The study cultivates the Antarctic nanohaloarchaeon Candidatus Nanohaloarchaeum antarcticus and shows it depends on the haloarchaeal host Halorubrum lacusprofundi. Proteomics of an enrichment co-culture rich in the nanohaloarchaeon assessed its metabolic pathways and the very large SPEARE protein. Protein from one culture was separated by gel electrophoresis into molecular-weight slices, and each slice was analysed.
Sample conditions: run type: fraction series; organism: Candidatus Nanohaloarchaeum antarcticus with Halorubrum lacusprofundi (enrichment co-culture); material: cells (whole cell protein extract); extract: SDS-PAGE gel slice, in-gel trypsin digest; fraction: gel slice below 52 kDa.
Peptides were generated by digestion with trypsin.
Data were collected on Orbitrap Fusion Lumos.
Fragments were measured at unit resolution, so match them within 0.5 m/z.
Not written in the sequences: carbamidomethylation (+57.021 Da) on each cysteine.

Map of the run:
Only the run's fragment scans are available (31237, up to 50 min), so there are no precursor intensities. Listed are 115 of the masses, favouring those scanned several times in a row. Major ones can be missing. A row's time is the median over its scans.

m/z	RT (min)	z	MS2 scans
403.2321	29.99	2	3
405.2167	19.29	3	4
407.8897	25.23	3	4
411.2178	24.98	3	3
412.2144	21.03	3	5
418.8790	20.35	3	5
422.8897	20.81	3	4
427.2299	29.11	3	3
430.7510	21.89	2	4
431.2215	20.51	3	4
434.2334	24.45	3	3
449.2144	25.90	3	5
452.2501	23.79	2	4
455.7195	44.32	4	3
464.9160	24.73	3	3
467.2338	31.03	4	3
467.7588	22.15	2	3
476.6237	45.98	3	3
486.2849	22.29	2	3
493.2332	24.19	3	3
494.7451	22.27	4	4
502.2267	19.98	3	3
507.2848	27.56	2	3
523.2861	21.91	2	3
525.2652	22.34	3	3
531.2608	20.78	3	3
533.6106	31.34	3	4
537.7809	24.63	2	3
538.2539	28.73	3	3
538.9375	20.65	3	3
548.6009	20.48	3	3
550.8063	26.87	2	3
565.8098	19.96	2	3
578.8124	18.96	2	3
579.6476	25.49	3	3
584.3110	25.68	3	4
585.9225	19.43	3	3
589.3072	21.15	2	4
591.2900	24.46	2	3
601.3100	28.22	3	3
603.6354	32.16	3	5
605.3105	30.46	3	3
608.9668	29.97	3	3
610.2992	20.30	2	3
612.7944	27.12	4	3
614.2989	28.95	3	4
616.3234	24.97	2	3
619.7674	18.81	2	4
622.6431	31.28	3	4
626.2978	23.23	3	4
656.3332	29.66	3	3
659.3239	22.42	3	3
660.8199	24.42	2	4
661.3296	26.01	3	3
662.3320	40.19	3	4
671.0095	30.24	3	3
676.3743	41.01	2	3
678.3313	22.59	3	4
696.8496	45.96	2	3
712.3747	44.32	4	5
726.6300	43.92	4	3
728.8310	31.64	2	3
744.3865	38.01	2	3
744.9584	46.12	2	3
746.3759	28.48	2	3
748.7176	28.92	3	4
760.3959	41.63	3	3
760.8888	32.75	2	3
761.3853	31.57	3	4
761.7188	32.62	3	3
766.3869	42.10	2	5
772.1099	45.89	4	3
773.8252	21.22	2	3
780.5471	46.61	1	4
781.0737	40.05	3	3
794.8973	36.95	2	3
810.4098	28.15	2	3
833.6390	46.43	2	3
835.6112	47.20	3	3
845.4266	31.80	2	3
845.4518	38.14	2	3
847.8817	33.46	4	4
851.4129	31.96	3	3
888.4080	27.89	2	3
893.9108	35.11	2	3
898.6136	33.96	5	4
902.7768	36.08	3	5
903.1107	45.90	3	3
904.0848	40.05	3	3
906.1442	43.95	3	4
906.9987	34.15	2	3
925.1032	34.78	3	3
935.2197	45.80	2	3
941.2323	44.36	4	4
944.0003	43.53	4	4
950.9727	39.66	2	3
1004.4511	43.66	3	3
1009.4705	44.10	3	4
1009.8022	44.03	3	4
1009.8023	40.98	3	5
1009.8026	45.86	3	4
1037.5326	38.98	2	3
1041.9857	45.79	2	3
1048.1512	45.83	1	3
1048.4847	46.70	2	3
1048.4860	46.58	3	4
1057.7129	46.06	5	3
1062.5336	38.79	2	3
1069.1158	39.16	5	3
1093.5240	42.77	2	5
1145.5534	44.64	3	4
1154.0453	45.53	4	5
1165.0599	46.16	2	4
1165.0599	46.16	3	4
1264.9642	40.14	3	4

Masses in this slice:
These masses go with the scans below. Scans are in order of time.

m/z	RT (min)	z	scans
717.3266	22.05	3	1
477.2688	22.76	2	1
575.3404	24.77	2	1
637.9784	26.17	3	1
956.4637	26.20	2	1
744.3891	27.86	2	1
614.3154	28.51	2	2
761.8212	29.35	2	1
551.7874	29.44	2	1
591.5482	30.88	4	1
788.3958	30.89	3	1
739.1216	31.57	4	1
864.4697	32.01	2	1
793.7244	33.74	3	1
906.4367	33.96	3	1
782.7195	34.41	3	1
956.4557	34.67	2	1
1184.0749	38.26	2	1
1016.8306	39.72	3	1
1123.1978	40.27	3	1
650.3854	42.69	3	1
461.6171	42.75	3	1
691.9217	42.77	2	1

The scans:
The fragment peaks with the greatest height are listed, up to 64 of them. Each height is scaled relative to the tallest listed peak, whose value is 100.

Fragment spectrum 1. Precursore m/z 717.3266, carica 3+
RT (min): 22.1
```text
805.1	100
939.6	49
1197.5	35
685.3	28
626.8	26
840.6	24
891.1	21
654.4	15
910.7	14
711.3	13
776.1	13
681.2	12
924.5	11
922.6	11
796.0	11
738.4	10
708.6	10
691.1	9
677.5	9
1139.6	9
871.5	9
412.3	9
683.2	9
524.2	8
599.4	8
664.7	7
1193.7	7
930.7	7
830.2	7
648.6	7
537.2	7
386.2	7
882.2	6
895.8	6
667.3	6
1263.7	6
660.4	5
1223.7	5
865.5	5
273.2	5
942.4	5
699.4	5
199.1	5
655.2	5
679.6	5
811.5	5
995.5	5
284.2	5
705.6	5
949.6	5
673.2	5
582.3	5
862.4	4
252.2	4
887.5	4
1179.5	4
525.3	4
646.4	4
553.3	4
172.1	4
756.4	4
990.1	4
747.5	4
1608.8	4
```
Candidate: GNTPTAPGEKPGTAGEPTTHDD
Confidence: 99%
Alternatives: none in contention
Explained peaks:
  386.2 y(3)
  685.3 y(6)
  871.5 y(8)
  942.4 y(9)
  1197.5 y(12)
  599.4 y(12)(2+)
  756.4 y(15)(2+)
  1608.8 y(16)
  805.1 y(16)(2+)
  537.2 y(16)(3+)
  840.6 y(17)(2+)
  891.1 y(18)(2+)
  939.6 y(19)(2+)
  626.8 y(19)(3+)
  990.1 y(20)(2+)
  172.1 b(2)
  273.2 b(3)
  667.3 y(6)-18
  924.5 y(9)-18
  1179.5 y(12)-18
  747.5 y(15)-18(2+)
  796.0 y(16)-18(2+)
  524.2 b(6)-18
  654.4 y(13)-18(2+) or y(20)-18(3+)
  711.3 prec-18(3+)

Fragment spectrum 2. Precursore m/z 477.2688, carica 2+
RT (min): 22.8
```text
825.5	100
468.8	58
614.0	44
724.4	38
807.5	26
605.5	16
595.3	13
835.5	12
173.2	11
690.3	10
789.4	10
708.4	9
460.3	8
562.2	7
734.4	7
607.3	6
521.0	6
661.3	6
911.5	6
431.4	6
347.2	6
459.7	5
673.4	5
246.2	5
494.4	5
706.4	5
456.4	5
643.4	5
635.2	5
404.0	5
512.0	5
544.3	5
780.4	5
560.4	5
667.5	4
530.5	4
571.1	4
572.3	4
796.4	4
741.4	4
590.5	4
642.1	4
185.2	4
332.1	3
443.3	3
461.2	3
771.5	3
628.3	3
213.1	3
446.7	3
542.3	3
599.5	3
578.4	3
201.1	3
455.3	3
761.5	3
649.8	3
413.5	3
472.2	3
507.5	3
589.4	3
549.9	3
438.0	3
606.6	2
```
Candidate: KTETFTVK
Confidence: 99%
Alternatives: none in contention
Explained peaks:
  246.2 y(2)
  347.2 y(3)
  494.4 y(4)
  595.3 y(5)
  724.4 y(6)
  825.5 y(7)
  460.3 b(4)
  607.3 b(5)
  708.4 b(6)
  807.5 b(7)
  578.4 y(5)-17
  706.4 y(6)-18
  213.1 b(2)-17
  443.3 b(4)-17
  589.4 b(5)-18
  690.3 b(6)-18
  789.4 b(7)-18
  461.2 b(4) iso1

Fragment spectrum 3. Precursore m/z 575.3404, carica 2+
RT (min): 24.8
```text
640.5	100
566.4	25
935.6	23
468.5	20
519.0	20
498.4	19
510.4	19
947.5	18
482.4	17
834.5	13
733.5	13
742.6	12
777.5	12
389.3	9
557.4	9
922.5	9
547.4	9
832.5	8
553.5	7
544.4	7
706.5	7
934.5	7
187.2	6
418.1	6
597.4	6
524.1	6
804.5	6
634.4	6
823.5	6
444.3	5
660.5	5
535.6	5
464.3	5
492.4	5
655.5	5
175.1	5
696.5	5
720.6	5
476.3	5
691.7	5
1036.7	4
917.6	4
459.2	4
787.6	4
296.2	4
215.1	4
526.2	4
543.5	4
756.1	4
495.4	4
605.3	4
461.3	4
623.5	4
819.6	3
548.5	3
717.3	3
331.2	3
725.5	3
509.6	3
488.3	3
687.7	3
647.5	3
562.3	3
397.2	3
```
Candidate: LTTGHPVIVGR
Confidence: 99%
Alternatives: none in contention
Explained peaks:
  175.1 y(1)
  331.2 y(3)
  444.3 y(4)
  543.5 y(5)
  640.5 y(6)
  777.5 y(7)
  389.3 y(7)(2+)
  834.5 y(8)
  935.6 y(9)
  468.5 y(9)(2+)
  1036.7 y(10)
  519.0 y(10)(2+)
  510.4 b(5)
  706.5 b(7)
  819.6 b(8)
  623.5 y(6)-17
  917.6 y(9)-18
  492.4 b(5)-18
  187.2 a(2)
  566.4 prec-18(2+)

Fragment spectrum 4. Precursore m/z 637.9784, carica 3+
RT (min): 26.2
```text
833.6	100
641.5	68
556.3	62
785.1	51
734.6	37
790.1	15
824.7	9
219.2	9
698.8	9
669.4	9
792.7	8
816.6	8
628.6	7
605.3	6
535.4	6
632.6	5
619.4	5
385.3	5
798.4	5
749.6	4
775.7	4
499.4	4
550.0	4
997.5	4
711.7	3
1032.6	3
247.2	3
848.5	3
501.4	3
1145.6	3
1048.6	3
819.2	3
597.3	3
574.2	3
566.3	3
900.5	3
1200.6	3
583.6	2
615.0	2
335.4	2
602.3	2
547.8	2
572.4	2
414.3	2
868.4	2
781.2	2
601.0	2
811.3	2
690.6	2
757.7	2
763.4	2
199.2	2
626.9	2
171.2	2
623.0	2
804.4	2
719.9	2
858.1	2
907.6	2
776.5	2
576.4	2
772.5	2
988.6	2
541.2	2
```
Candidate: VFPTADPDRDEPASPAAR
Confidence: 99%
Alternatives: none in contention
Explained peaks:
  414.3 y(4)
  501.4 y(5)
  572.4 y(6)
  669.4 y(7)
  535.4 y(10)(2+)
  641.5 y(12)(2+)
  698.8 y(13)(2+)
  734.6 y(14)(2+)
  785.1 y(15)(2+)
  833.6 y(16)(2+)
  556.3 y(16)(3+)
  247.2 b(2)
  219.2 a(2)
  824.7 y(16)-18(2+) or b(16)-18(2+)

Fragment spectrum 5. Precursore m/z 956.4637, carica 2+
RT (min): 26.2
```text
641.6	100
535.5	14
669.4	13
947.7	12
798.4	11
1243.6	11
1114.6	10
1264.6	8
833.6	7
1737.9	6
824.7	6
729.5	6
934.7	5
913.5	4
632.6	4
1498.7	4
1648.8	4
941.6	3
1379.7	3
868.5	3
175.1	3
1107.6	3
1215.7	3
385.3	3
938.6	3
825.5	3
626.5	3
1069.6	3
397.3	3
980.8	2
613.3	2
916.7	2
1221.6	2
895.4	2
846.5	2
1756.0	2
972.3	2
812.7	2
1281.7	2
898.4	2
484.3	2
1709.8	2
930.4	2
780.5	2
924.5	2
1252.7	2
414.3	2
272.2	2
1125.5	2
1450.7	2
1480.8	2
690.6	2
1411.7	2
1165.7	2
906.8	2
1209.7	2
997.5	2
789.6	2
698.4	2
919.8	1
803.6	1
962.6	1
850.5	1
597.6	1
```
The same neutral mass as scan 4, in a different charge state and at about the same time. Recurring here: scan 4's y(4), y(7), y(10)(2+), y(12)(2+) and y(16)(2+).
Candidate: VFPTADPDRDEPASPAAR
Confidence: 99%
Alternatives: none in contention
Explained peaks:
  175.1 y(1)
  414.3 y(4)
  669.4 y(7)
  798.4 y(8)
  913.5 y(9)
  1069.6 y(10)
  535.5 y(10)(2+)
  1281.7 y(12)
  641.6 y(12)(2+)
  833.6 y(16)(2+)
  1114.6 b(10)
  1243.6 b(11)
  1411.7 b(13)
  1498.7 b(14)
  1737.9 b(17)
  397.3 y(4)-17
  484.3 y(5)-17
  895.4 y(9)-18
  1264.6 y(12)-17
  1379.7 y(13)-17
  613.3 b(6)-18
  1480.8 b(14)-18
  1215.7 a(11)
  947.7 prec-18(2+)

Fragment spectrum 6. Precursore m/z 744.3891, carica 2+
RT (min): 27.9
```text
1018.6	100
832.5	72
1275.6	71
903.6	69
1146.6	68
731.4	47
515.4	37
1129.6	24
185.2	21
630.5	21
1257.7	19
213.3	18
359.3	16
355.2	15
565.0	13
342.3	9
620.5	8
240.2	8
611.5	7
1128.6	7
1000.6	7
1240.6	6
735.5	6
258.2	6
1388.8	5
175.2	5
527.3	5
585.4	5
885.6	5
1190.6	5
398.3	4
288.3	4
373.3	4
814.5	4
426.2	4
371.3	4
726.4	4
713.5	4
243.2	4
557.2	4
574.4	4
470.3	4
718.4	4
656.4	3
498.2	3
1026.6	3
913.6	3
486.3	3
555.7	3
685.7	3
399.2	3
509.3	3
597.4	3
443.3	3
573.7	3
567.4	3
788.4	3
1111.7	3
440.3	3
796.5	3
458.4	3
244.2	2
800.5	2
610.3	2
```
Candidate: VLEQDATTDGVAIR
Confidence: 99%
Alternatives: none in contention
Explained peaks:
  175.2 y(1)
  288.3 y(2)
  359.3 y(3)
  458.4 y(4)
  515.4 y(5)
  630.5 y(6)
  731.4 y(7)
  832.5 y(8)
  903.6 y(9)
  1018.6 y(10)
  1146.6 y(11)
  1275.6 y(12)
  1388.8 y(13)
  213.3 b(2)
  342.3 b(3)
  470.3 b(4)
  585.4 b(5)
  656.4 b(6)
  1129.6 b(11)
  440.3 y(4)-18
  713.5 y(7)-18
  814.5 y(8)-18
  885.6 y(9)-18
  1000.6 y(10)-18
  1128.6 y(11)-18
  565.0 y(11)-18(2+)
  1257.7 y(12)-18
  567.4 b(5)-18
  1111.7 b(11)-18
  185.2 a(2)
  735.5 prec-18(2+)

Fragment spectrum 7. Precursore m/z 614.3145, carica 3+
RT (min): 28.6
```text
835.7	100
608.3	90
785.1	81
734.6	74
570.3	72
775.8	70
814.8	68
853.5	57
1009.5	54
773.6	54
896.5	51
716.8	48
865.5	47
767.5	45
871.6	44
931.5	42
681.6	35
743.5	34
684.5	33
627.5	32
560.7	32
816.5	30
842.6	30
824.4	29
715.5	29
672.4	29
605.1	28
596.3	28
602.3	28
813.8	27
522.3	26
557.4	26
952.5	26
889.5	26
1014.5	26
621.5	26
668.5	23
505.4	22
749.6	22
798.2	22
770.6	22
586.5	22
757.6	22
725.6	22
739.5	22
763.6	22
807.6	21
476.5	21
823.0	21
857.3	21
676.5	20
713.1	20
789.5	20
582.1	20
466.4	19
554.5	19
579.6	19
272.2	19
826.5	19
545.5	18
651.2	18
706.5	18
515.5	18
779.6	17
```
Candidate: GLTTTIDWKDKDAYGR via the M+1 peak
Confidence: 99%
Alternatives: none in contention
Explained peaks:
  466.4 y(4)
  824.4 y(7)
  952.5 y(8)
  570.3 y(9)(2+)
  627.5 y(10)(2+)
  734.6 y(12)(2+)
  785.1 y(13)(2+)
  835.7 y(14)(2+)
  272.2 b(3)
  621.5 b(11)-18(2+)
  557.4 b(10)-18(2+) or y(14)(3+)
  608.3 prec-18(3+)

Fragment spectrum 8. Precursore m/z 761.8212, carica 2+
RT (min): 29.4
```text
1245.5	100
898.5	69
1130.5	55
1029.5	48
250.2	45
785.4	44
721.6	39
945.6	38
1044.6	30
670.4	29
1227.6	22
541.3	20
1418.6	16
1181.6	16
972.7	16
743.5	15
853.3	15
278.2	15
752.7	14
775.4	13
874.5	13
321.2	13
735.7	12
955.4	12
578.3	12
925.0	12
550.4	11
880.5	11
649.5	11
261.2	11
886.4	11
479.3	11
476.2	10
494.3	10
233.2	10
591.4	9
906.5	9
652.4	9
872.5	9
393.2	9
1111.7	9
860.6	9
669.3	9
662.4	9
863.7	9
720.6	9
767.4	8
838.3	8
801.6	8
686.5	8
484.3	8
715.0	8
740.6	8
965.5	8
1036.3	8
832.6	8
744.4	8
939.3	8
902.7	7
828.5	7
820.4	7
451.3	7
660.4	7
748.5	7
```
Candidate: NYDTMLDEGYSSK
Confidence: 99%
Alternatives: none in contention
Explained peaks:
  321.2 y(3)
  484.3 y(4)
  541.3 y(5)
  670.4 y(6)
  785.4 y(7)
  898.5 y(8)
  1029.5 y(9)
  1130.5 y(10)
  1245.5 y(11)
  278.2 b(2)
  393.2 b(3)
  494.3 b(4)
  853.3 b(7)
  652.4 y(6)-18
  767.4 y(7)-18
  880.5 y(8)-18
  1227.6 y(11)-18
  261.2 b(2)-17
  476.2 b(4)-18
  965.5 b(8)-17
  250.2 a(2)
  752.7 prec-18(2+)

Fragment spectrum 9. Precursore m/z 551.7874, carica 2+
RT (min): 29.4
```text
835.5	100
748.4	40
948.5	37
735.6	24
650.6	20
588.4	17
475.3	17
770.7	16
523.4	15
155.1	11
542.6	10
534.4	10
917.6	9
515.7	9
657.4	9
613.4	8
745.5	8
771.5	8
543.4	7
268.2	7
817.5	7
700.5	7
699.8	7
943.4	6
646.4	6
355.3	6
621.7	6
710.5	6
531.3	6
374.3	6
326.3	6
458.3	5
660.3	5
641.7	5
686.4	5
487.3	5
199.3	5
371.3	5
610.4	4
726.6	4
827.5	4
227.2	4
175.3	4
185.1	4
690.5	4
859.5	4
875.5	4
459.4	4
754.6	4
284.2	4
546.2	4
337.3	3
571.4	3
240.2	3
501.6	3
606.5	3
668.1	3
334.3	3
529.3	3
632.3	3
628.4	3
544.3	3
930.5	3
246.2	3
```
Candidate: GPLSCLTQAR
Confidence: 99%
Alternatives: none in contention
Explained peaks:
  175.3 y(1)
  246.2 y(2)
  374.3 y(3)
  475.3 y(4)
  588.4 y(5)
  748.4 y(6)
  835.5 y(7)
  948.5 y(8)
  523.4 y(9)(2+)
  155.1 b(2)
  268.2 b(3)
  355.3 b(4)
  628.4 b(6)
  458.3 y(4)-17
  571.4 y(5)-17
  817.5 y(7)-18
  930.5 y(8)-18
  337.3 b(4)-18
  610.4 b(6)-18
  240.2 a(3)
  487.3 a(5)
  542.6 prec-18(2+)

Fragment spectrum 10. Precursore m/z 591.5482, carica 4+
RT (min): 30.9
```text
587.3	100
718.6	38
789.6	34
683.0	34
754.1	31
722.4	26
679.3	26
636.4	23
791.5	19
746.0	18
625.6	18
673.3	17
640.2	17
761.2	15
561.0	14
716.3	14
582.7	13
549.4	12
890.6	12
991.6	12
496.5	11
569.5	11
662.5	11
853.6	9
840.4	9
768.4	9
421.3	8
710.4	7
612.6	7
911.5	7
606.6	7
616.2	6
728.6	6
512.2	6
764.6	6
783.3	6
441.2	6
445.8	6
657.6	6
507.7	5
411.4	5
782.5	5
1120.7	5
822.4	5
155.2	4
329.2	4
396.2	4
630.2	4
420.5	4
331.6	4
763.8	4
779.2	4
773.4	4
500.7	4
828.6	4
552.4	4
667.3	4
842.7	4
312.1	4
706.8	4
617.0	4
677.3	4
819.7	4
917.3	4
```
Candidate: QAEEAEKAAADEETVELKVFR
Confidence: 99%
Alternatives: none in contention
Explained peaks:
  421.3 y(3)
  549.4 y(4)
  662.5 y(5)
  791.5 y(6)
  890.6 y(7)
  445.8 y(7)(2+)
  991.6 y(8)
  496.5 y(8)(2+)
  1120.7 y(9)
  561.0 y(9)(2+)
  625.6 y(10)(2+)
  683.0 y(11)(2+)
  718.6 y(12)(2+)
  754.1 y(13)(2+)
  789.6 y(14)(2+)
  853.6 y(15)(2+)
  569.5 y(15)(3+)
  636.4 y(17)(3+)
  679.3 y(18)(3+)
  722.4 y(19)(3+)
  329.2 b(3)
  312.1 b(3)-17
  441.2 b(4)-17
  512.2 b(5)-17
  640.2 b(6)-18
  768.4 b(7)-18
  840.4 b(8)-17
  911.5 b(9)-17
  587.3 prec-18(4+)

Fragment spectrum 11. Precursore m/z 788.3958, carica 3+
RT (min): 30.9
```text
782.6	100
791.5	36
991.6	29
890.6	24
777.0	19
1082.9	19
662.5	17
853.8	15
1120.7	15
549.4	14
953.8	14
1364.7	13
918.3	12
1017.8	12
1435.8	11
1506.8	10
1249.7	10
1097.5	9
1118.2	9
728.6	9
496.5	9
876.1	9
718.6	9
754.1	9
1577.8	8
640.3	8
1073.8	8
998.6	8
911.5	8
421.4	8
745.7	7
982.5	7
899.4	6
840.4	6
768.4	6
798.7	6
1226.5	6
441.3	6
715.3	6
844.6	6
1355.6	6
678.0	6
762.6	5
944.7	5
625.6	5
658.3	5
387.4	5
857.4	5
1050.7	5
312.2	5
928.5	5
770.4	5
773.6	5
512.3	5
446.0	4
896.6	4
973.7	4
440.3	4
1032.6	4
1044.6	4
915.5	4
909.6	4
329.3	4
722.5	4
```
The same neutral mass as scan 10, in a different charge state and at about the same time. Recurring here: that scan's y(7)(2+), y(8), y(8)(2+), y(9), y(10)(2+), y(12)(2+), y(13)(2+) and y(15)(2+).
Candidate: QAEEAEKAAADEETVELKVFR
Confidence: 99%
Alternatives: none in contention
Explained peaks:
  421.4 y(3)
  549.4 y(4)
  662.5 y(5)
  791.5 y(6)
  890.6 y(7)
  446.0 y(7)(2+)
  991.6 y(8)
  496.5 y(8)(2+)
  1120.7 y(9)
  1249.7 y(10)
  625.6 y(10)(2+)
  1364.7 y(11)
  1435.8 y(12)
  718.6 y(12)(2+)
  1506.8 y(13)
  754.1 y(13)(2+)
  1577.8 y(14)
  853.8 y(15)(2+)
  918.3 y(16)(2+)
  953.8 y(17)(2+)
  1082.9 y(19)(2+)
  1118.2 y(20)(2+)
  329.3 b(3)
  658.3 b(6)
  857.4 b(8)
  928.5 b(9)
  773.6 y(6)-18
  973.7 y(8)-18
  844.6 y(15)-18(2+)
  312.2 b(3)-17
  440.3 b(4)-18
  441.3 b(4)-17
  512.3 b(5)-17
  640.3 b(6)-18
  768.4 b(7)-18
  840.4 b(8)-17
  911.5 b(9)-17
  982.5 b(10)-17
  1097.5 b(11)-17
  1226.5 b(12)-17
  1355.6 b(13)-17
  728.6 b(14)-18(2+)
  782.6 prec-18(3+)

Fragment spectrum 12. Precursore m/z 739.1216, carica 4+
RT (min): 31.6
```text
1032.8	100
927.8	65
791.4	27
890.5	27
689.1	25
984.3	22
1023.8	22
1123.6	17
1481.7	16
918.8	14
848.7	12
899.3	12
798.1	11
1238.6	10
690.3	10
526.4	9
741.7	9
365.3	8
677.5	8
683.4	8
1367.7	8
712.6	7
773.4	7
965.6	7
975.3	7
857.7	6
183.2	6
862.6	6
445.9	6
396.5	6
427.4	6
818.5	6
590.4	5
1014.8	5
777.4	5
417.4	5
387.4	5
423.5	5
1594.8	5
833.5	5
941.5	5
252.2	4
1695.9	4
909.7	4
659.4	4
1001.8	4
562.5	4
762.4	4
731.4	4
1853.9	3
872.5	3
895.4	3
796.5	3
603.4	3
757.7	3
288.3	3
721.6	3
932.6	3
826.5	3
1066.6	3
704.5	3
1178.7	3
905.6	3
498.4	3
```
Candidate: GGHIPGASNVPIGTTLNEDGTFKSADELR
Confidence: 99%
Alternatives: none in contention
Explained peaks:
  288.3 y(2)
  417.4 y(3)
  603.4 y(5)
  818.5 y(7)
  965.6 y(8)
  1066.6 y(9)
  1123.6 y(10)
  1238.6 y(11)
  1367.7 y(12)
  1481.7 y(13)
  741.7 y(13)(2+)
  1594.8 y(14)
  798.1 y(14)(2+)
  1695.9 y(15)
  848.7 y(15)(2+)
  899.3 y(16)(2+)
  1853.9 y(17)
  927.8 y(17)(2+)
  984.3 y(18)(2+)
  1032.8 y(19)(2+)
  689.1 y(19)(3+)
  252.2 b(3)
  365.3 b(4)
  183.2 b(4)(2+)
  590.4 b(7)
  677.5 b(8)
  791.4 b(9)
  890.5 b(10)
  445.9 b(10)(2+)
  526.4 y(14)-18(3+)
  918.8 y(17)-18(2+)
  1023.8 y(19)-18(2+)
  659.4 b(8)-18
  773.4 b(9)-18
  872.5 b(10)-18
  862.6 a(10)

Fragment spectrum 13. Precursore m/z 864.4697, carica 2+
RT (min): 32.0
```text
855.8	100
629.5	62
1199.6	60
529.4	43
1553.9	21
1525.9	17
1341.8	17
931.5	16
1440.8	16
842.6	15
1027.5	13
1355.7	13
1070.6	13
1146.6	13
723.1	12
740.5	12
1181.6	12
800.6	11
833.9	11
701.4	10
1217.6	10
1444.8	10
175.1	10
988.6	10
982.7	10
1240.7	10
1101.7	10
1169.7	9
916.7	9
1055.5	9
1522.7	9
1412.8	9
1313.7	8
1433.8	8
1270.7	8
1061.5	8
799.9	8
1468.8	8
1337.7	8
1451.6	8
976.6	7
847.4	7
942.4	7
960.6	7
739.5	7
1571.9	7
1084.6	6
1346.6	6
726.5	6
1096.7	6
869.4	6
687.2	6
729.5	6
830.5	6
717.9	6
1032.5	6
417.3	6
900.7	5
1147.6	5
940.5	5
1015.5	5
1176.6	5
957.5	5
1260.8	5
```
Candidate: EILDAVRTEGDAAVLR
Confidence: 99%
Alternatives: none in contention
Explained peaks:
  175.1 y(1)
  529.4 y(5)
  701.4 y(7)
  830.5 y(8)
  931.5 y(9)
  629.5 y(12)(2+)
  1027.5 b(9)
  1084.6 b(10)
  1199.6 b(11)
  1270.7 b(12)
  1341.8 b(13)
  1440.8 b(14)
  1553.9 b(15)
  1070.6 y(10)-17
  1169.7 y(11)-17
  1240.7 y(12)-17
  1355.7 y(13)-17
  1468.8 y(14)-17
  1181.6 b(11)-18
  1313.7 a(13)
  1412.8 a(14)
  1525.9 a(15)
  855.8 prec-18(2+)

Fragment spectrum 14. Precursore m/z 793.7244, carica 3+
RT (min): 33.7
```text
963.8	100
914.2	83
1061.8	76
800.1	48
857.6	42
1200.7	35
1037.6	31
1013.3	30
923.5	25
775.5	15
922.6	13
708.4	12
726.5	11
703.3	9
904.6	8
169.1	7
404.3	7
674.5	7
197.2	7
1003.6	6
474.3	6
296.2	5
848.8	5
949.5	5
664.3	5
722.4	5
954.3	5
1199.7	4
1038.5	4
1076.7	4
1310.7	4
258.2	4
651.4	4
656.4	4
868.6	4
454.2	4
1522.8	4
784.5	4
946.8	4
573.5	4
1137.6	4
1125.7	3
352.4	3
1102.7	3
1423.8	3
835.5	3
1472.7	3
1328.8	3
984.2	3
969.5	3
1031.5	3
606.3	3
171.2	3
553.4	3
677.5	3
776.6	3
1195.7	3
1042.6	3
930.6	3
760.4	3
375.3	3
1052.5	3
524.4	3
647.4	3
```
Candidate: AGEPVVLDFGTRVDGYPSDQTR
Confidence: 99%
Alternatives: none in contention
Explained peaks:
  404.3 y(3)
  606.3 y(5)
  703.3 y(6)
  352.4 y(6)(2+)
  923.5 y(8)
  1137.6 y(10)
  647.4 y(11)(2+)
  726.5 y(13)(2+)
  800.1 y(14)(2+)
  857.6 y(15)(2+)
  914.2 y(16)(2+)
  963.8 y(17)(2+)
  1013.3 y(18)(2+)
  1061.8 y(19)(2+)
  708.4 y(19)(3+)
  454.2 b(5)
  553.4 b(6)

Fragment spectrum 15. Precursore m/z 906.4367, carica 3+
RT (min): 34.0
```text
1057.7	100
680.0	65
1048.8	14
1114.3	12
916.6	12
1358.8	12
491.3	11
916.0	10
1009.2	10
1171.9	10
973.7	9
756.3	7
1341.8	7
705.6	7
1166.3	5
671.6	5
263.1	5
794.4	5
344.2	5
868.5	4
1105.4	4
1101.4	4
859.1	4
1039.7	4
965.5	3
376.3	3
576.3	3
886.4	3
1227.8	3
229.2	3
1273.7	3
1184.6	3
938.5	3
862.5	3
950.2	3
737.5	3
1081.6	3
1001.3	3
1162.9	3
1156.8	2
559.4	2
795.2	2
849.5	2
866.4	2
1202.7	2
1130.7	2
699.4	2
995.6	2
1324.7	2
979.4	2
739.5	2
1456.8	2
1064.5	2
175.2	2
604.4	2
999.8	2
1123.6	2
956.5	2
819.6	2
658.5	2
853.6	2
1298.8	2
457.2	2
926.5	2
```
Candidate: FDLDLPADNENDPYNGRLNNAAIR
Confidence: 99%
Alternatives: none in contention
Explained peaks:
  175.2 y(1)
  658.5 y(6)
  1358.8 y(12)
  680.0 y(12)(2+)
  794.4 y(14)(2+)
  916.0 y(16)(2+)
  973.7 y(17)(2+)
  1009.2 y(18)(2+)
  1057.7 y(19)(2+)
  1114.3 y(20)(2+)
  1171.9 y(21)(2+)
  263.1 b(2)
  376.3 b(3)
  491.3 b(4)
  604.4 b(5)
  1001.3 b(9)
  1130.7 b(10)
  1081.6 y(10)-17
  1048.8 y(19)-18(2+)

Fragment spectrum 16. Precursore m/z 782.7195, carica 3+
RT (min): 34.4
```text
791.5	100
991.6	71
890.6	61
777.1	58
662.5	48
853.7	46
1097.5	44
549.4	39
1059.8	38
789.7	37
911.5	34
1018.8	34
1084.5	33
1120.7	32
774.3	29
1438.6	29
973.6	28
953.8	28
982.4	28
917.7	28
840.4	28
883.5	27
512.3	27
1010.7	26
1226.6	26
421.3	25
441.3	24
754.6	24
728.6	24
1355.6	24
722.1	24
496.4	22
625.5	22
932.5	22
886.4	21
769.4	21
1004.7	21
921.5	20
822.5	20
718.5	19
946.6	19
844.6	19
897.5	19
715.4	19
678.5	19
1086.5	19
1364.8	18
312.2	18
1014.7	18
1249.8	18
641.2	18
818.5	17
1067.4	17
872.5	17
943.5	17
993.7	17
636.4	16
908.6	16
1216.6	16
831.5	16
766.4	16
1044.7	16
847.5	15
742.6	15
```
Against scan 10, the neutral mass is about 17.03 Da lighter. Shared peaks include that scan's y(8)(2+), y(9), y(10)(2+), y(12)(2+), y(14)(2+), y(15)(2+), y(17)(3+) and y(19)(3+). Moved by the same mass: that scan's b(3) to 312.2.
Candidate: [Gln->pyro-Glu]-QAEEAEKAAADEETVELKVFR
Confidence: 99%
Alternatives: none in contention
Explained peaks:
  421.3 y(3)
  549.4 y(4)
  662.5 y(5)
  791.5 y(6)
  890.6 y(7)
  991.6 y(8)
  496.4 y(8)(2+)
  1120.7 y(9)
  1249.8 y(10)
  625.5 y(10)(2+)
  1364.8 y(11)
  718.5 y(12)(2+)
  789.7 y(14)(2+)
  853.7 y(15)(2+)
  953.8 y(17)(2+)
  636.4 y(17)(3+)
  722.1 y(19)(3+)
  312.2 b(3)
  441.3 b(4)
  512.3 b(5)
  641.2 b(6)
  769.4 b(7)
  840.4 b(8)
  911.5 b(9)
  982.4 b(10)
  1097.5 b(11)
  1226.6 b(12)
  1355.6 b(13)
  678.5 b(13)(2+)
  1086.5 b(20)(2+)
  973.6 y(8)-18
  844.6 y(15)-18(2+)
  822.5 b(8)-18
  1438.6 b(14)-18
  883.5 a(9)
  777.1 prec-18(3+)

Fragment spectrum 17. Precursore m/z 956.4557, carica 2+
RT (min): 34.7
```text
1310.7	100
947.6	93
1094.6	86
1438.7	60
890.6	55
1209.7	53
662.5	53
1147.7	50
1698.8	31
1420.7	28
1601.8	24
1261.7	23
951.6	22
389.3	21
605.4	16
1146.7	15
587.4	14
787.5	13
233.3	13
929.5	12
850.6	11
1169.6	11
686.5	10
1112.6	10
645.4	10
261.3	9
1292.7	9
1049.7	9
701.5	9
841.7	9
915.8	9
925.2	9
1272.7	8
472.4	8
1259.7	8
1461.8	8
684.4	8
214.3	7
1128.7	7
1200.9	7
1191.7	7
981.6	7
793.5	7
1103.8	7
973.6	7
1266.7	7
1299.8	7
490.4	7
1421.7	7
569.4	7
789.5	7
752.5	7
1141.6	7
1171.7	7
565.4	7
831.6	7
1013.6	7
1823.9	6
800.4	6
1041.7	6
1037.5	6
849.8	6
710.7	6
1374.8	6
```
Candidate: VNPYQTDFGPMPGGIYR
Confidence: 99%
Alternatives: none in contention
Explained peaks:
  565.4 y(5)
  662.5 y(6)
  793.5 y(7)
  890.6 y(8)
  1094.6 y(10)
  1209.7 y(11)
  605.4 y(11)(2+)
  1310.7 y(12)
  1438.7 y(13)
  1601.8 y(14)
  1698.8 y(15)
  849.8 y(15)(2+)
  214.3 b(2)
  1461.8 b(14)
  490.4 y(4)-18
  645.4 y(6)-17
  1191.7 y(11)-18
  1292.7 y(12)-18
  1420.7 y(13)-18
  686.5 b(6)-17
  800.4 b(7)-18

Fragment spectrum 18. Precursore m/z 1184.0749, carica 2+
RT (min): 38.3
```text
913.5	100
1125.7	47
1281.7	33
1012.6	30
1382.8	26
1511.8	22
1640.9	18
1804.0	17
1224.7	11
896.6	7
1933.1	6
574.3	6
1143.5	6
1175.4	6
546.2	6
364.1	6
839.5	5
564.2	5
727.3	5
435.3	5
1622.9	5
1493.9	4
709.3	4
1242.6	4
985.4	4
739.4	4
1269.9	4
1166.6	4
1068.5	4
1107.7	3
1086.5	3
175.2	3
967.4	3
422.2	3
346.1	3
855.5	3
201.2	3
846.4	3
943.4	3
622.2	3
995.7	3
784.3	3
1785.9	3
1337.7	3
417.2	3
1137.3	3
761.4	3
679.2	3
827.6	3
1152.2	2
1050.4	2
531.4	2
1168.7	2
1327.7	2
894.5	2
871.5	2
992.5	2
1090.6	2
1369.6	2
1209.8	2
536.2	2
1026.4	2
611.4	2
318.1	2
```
Candidate: EAYAEYEETGVLVPLENAVDR
Confidence: 99%
Alternatives: none in contention
Explained peaks:
  175.2 y(1)
  574.3 y(5)
  913.5 y(8)
  1012.6 y(9)
  1125.7 y(10)
  1224.7 y(11)
  1281.7 y(12)
  1382.8 y(13)
  1511.8 y(14)
  1640.9 y(15)
  1804.0 y(16)
  1933.1 y(17)
  201.2 b(2)
  364.1 b(3)
  435.3 b(4)
  564.2 b(5)
  727.3 b(6)
  985.4 b(8)
  1086.5 b(9)
  1143.5 b(10)
  1242.6 b(11)
  896.6 y(8)-17
  1107.7 y(10)-18
  1493.9 y(14)-18
  1622.9 y(15)-18
  1785.9 y(16)-18
  346.1 b(3)-18
  417.2 b(4)-18
  546.2 b(5)-18
  709.3 b(6)-18
  967.4 b(8)-18
  1068.5 b(9)-18
  1337.7 b(12)-18
  536.2 a(5)
  1327.7 a(12)

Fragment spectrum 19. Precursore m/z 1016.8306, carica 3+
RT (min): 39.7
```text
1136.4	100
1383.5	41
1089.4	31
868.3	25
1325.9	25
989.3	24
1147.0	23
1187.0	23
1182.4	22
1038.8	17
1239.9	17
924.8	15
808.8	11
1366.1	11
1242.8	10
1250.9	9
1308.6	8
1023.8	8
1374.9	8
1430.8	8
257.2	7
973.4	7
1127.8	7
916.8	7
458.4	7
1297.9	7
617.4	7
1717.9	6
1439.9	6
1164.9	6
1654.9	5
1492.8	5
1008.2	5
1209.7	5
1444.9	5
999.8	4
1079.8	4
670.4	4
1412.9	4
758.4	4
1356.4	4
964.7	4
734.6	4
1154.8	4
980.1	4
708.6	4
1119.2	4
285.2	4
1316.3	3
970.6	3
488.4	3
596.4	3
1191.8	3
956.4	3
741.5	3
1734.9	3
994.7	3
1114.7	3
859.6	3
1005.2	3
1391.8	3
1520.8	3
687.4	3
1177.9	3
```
Candidate: VAFDDQTPQ[Deamidated]TLTDAEALRTELDEIAER
Confidence: 55%
Alternatives: VAFDDQTPQTLTDAEALRTELDEIAER via the M+1 peak (20%); VAFDDQ[Deamidated]TPQTLTDAEALRTELDEIAER (10%)
Explained peaks, taking the likeliest candidate:
  488.4 y(4)
  617.4 y(5)
  916.8 y(16)(2+)
  1023.8 y(18)(2+)
  1136.4 y(20)(2+)
  1187.0 y(21)(2+)
  1250.9 y(22)(2+)
  1308.6 y(23)(2+)
  1366.1 y(24)(2+)
  1439.9 y(25)(2+)
  956.4 y(8)-18
  808.8 y(14)(2+) or b(15)-18(2+)

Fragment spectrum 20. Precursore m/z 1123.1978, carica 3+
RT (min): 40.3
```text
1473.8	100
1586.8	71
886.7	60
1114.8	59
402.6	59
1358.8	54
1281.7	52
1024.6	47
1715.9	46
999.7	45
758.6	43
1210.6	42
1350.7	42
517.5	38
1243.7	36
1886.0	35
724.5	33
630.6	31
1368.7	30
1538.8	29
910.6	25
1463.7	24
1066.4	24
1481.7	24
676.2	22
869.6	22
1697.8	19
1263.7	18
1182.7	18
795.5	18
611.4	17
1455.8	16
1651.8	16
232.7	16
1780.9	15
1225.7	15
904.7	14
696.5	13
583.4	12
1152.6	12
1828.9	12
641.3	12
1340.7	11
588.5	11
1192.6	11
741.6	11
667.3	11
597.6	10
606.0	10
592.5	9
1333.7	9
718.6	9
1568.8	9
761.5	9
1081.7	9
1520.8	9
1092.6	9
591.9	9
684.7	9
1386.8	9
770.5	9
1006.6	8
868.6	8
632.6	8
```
Candidate: ATGEDHIADNWASLGLELDDEDIQQIDGLGR via the M+1 peak
Confidence: 99%
Alternatives: none in contention
Explained peaks:
  402.6 y(4)
  517.5 y(5)
  630.6 y(6)
  758.6 y(7)
  886.7 y(8)
  999.7 y(9)
  1114.8 y(10)
  1243.7 y(11)
  1358.8 y(12)
  1473.8 y(13)
  1586.8 y(14)
  1715.9 y(15)
  1828.9 y(16)
  1886.0 y(17)
  611.4 b(6)
  724.5 b(7)
  795.5 b(8)
  910.6 b(9)
  1024.6 b(10)
  1210.6 b(11)
  606.0 b(11)(2+)
  1281.7 b(12)
  641.3 b(12)(2+)
  1368.7 b(13)
  1481.7 b(14)
  1538.8 b(15)
  1651.8 b(16)
  1780.9 b(17)
  868.6 y(8)-18
  869.6 y(8)-17
  1225.7 y(11)-18
  1455.8 y(13)-18
  1006.6 b(10)-18
  1192.6 b(11)-18
  1263.7 b(12)-18
  1350.7 b(13)-18
  1463.7 b(14)-18
  1520.8 b(15)-18
  583.4 a(6)
  696.5 a(7)
  1182.7 a(11)
  741.6 b(14)(2+) or y(7)-17
  1340.7 y(12)-18 or a(13)

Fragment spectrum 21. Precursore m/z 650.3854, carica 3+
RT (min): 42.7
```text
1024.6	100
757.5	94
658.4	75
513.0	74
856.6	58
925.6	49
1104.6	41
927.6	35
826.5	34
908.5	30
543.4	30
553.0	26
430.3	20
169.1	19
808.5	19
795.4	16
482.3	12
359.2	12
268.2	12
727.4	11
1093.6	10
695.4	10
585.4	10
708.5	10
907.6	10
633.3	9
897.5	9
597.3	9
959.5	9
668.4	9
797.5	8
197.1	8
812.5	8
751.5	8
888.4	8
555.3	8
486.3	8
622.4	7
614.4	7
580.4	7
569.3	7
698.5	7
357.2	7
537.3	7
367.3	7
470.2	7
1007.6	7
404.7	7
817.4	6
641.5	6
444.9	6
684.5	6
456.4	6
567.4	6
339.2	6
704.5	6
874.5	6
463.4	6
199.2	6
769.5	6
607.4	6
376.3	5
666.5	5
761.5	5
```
Candidate: VVLQDLTGVPAVVDLAALR
Confidence: 99%
Alternatives: none in contention
Explained peaks:
  359.2 y(3)
  430.3 y(4)
  543.4 y(5)
  658.4 y(6)
  757.5 y(7)
  856.6 y(8)
  927.6 y(9)
  1024.6 y(10)
  513.0 y(10)(2+)
  199.2 b(2)
  555.3 b(5)
  668.4 b(6)
  769.5 b(7)
  826.5 b(8)
  463.4 b(9)(2+)
  1093.6 b(11)
  597.3 b(12)(2+)
  1007.6 y(10)-17
  537.3 b(5)-18
  808.5 b(8)-18
  907.6 b(9)-18
  925.6 b(9) or y(18)(2+)

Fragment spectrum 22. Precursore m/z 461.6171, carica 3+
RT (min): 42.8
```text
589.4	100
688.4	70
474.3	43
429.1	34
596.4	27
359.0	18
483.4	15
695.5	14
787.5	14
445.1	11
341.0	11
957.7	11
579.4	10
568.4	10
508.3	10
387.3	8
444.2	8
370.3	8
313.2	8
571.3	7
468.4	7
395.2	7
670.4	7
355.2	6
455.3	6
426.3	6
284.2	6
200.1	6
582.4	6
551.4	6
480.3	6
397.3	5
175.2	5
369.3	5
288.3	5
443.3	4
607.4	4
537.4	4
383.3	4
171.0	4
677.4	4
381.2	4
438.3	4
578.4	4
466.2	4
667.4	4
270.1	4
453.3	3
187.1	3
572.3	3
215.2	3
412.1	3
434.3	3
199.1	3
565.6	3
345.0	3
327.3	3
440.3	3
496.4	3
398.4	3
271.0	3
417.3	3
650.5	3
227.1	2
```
Candidate: AQLLGLVVDSVLR
Confidence: 99%
Alternatives: none in contention
Explained peaks:
  175.2 y(1)
  288.3 y(2)
  387.3 y(3)
  474.3 y(4)
  589.4 y(5)
  688.4 y(6)
  787.5 y(7)
  957.7 y(9)
  200.1 b(2)
  313.2 b(3)
  426.3 b(4)
  483.4 b(5)
  596.4 b(6)
  695.5 b(7)
  369.3 y(3)-18
  370.3 y(3)-17
  571.3 y(5)-18
  670.4 y(6)-18
  578.4 b(6)-18
  579.4 b(6)-17
  568.4 a(6)
  572.3 y(5)-18 iso1

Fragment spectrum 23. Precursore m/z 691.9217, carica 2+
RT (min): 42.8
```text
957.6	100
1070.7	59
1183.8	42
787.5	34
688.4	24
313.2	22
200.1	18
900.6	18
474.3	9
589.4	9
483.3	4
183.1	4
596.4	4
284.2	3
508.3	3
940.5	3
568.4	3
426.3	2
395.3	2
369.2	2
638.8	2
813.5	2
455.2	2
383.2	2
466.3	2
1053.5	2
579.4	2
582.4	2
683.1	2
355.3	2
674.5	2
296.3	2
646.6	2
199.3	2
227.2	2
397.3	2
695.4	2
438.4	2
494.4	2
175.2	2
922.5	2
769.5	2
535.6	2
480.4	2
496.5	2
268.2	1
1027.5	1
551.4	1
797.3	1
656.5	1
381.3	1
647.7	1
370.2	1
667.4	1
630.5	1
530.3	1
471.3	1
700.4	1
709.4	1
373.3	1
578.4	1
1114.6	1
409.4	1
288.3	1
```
The same neutral mass as scan 22, at another charge and at about the same time. The peaks in common include that scan's b(4), b(5), b(6), y(4), y(5), y(6), y(7) and y(9).
Candidate: AQLLGLVVDSVLR
Confidence: 99%
Alternatives: none in contention
Explained peaks:
  474.3 y(4)
  589.4 y(5)
  688.4 y(6)
  787.5 y(7)
  900.6 y(8)
  957.6 y(9)
  1070.7 y(10)
  1183.8 y(11)
  200.1 b(2)
  313.2 b(3)
  426.3 b(4)
  483.3 b(5)
  596.4 b(6)
  369.2 y(3)-18
  940.5 y(9)-17
  183.1 b(2)-17
  466.3 b(5)-17
  579.4 b(6)-17
  568.4 a(6)
  683.1 prec-18(2+)

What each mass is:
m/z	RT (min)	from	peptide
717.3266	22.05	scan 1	GNTPTAPGEKPGTAGEPTTHDD
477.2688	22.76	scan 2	KTETFTVK
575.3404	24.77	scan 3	LTTGHPVIVGR
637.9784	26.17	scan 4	VFPTADPDRDEPASPAAR
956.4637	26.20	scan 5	VFPTADPDRDEPASPAAR
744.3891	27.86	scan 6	VLEQDATTDGVAIR
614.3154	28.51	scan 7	GLTTTIDWKDKDAYGR via the M+1 peak
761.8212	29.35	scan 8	NYDTMLDEGYSSK
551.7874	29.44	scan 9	GPLSCLTQAR
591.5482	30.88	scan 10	QAEEAEKAAADEETVELKVFR
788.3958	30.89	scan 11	QAEEAEKAAADEETVELKVFR
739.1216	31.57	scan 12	GGHIPGASNVPIGTTLNEDGTFKSADELR
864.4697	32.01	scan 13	EILDAVRTEGDAAVLR
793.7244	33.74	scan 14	AGEPVVLDFGTRVDGYPSDQTR
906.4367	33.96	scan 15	FDLDLPADNENDPYNGRLNNAAIR
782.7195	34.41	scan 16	[Gln->pyro-Glu]-QAEEAEKAAADEETVELKVFR
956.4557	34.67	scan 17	VNPYQTDFGPMPGGIYR
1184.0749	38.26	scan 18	EAYAEYEETGVLVPLENAVDR
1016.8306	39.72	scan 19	VAFDDQTPQ[Deamidated]TLTDAEALRTELDEIAER (uncertain)
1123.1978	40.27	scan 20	ATGEDHIADNWASLGLELDDEDIQQIDGLGR via the M+1 peak
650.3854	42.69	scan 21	VVLQDLTGVPAVVDLAALR
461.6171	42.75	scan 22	AQLLGLVVDSVLR
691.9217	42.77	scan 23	AQLLGLVVDSVLR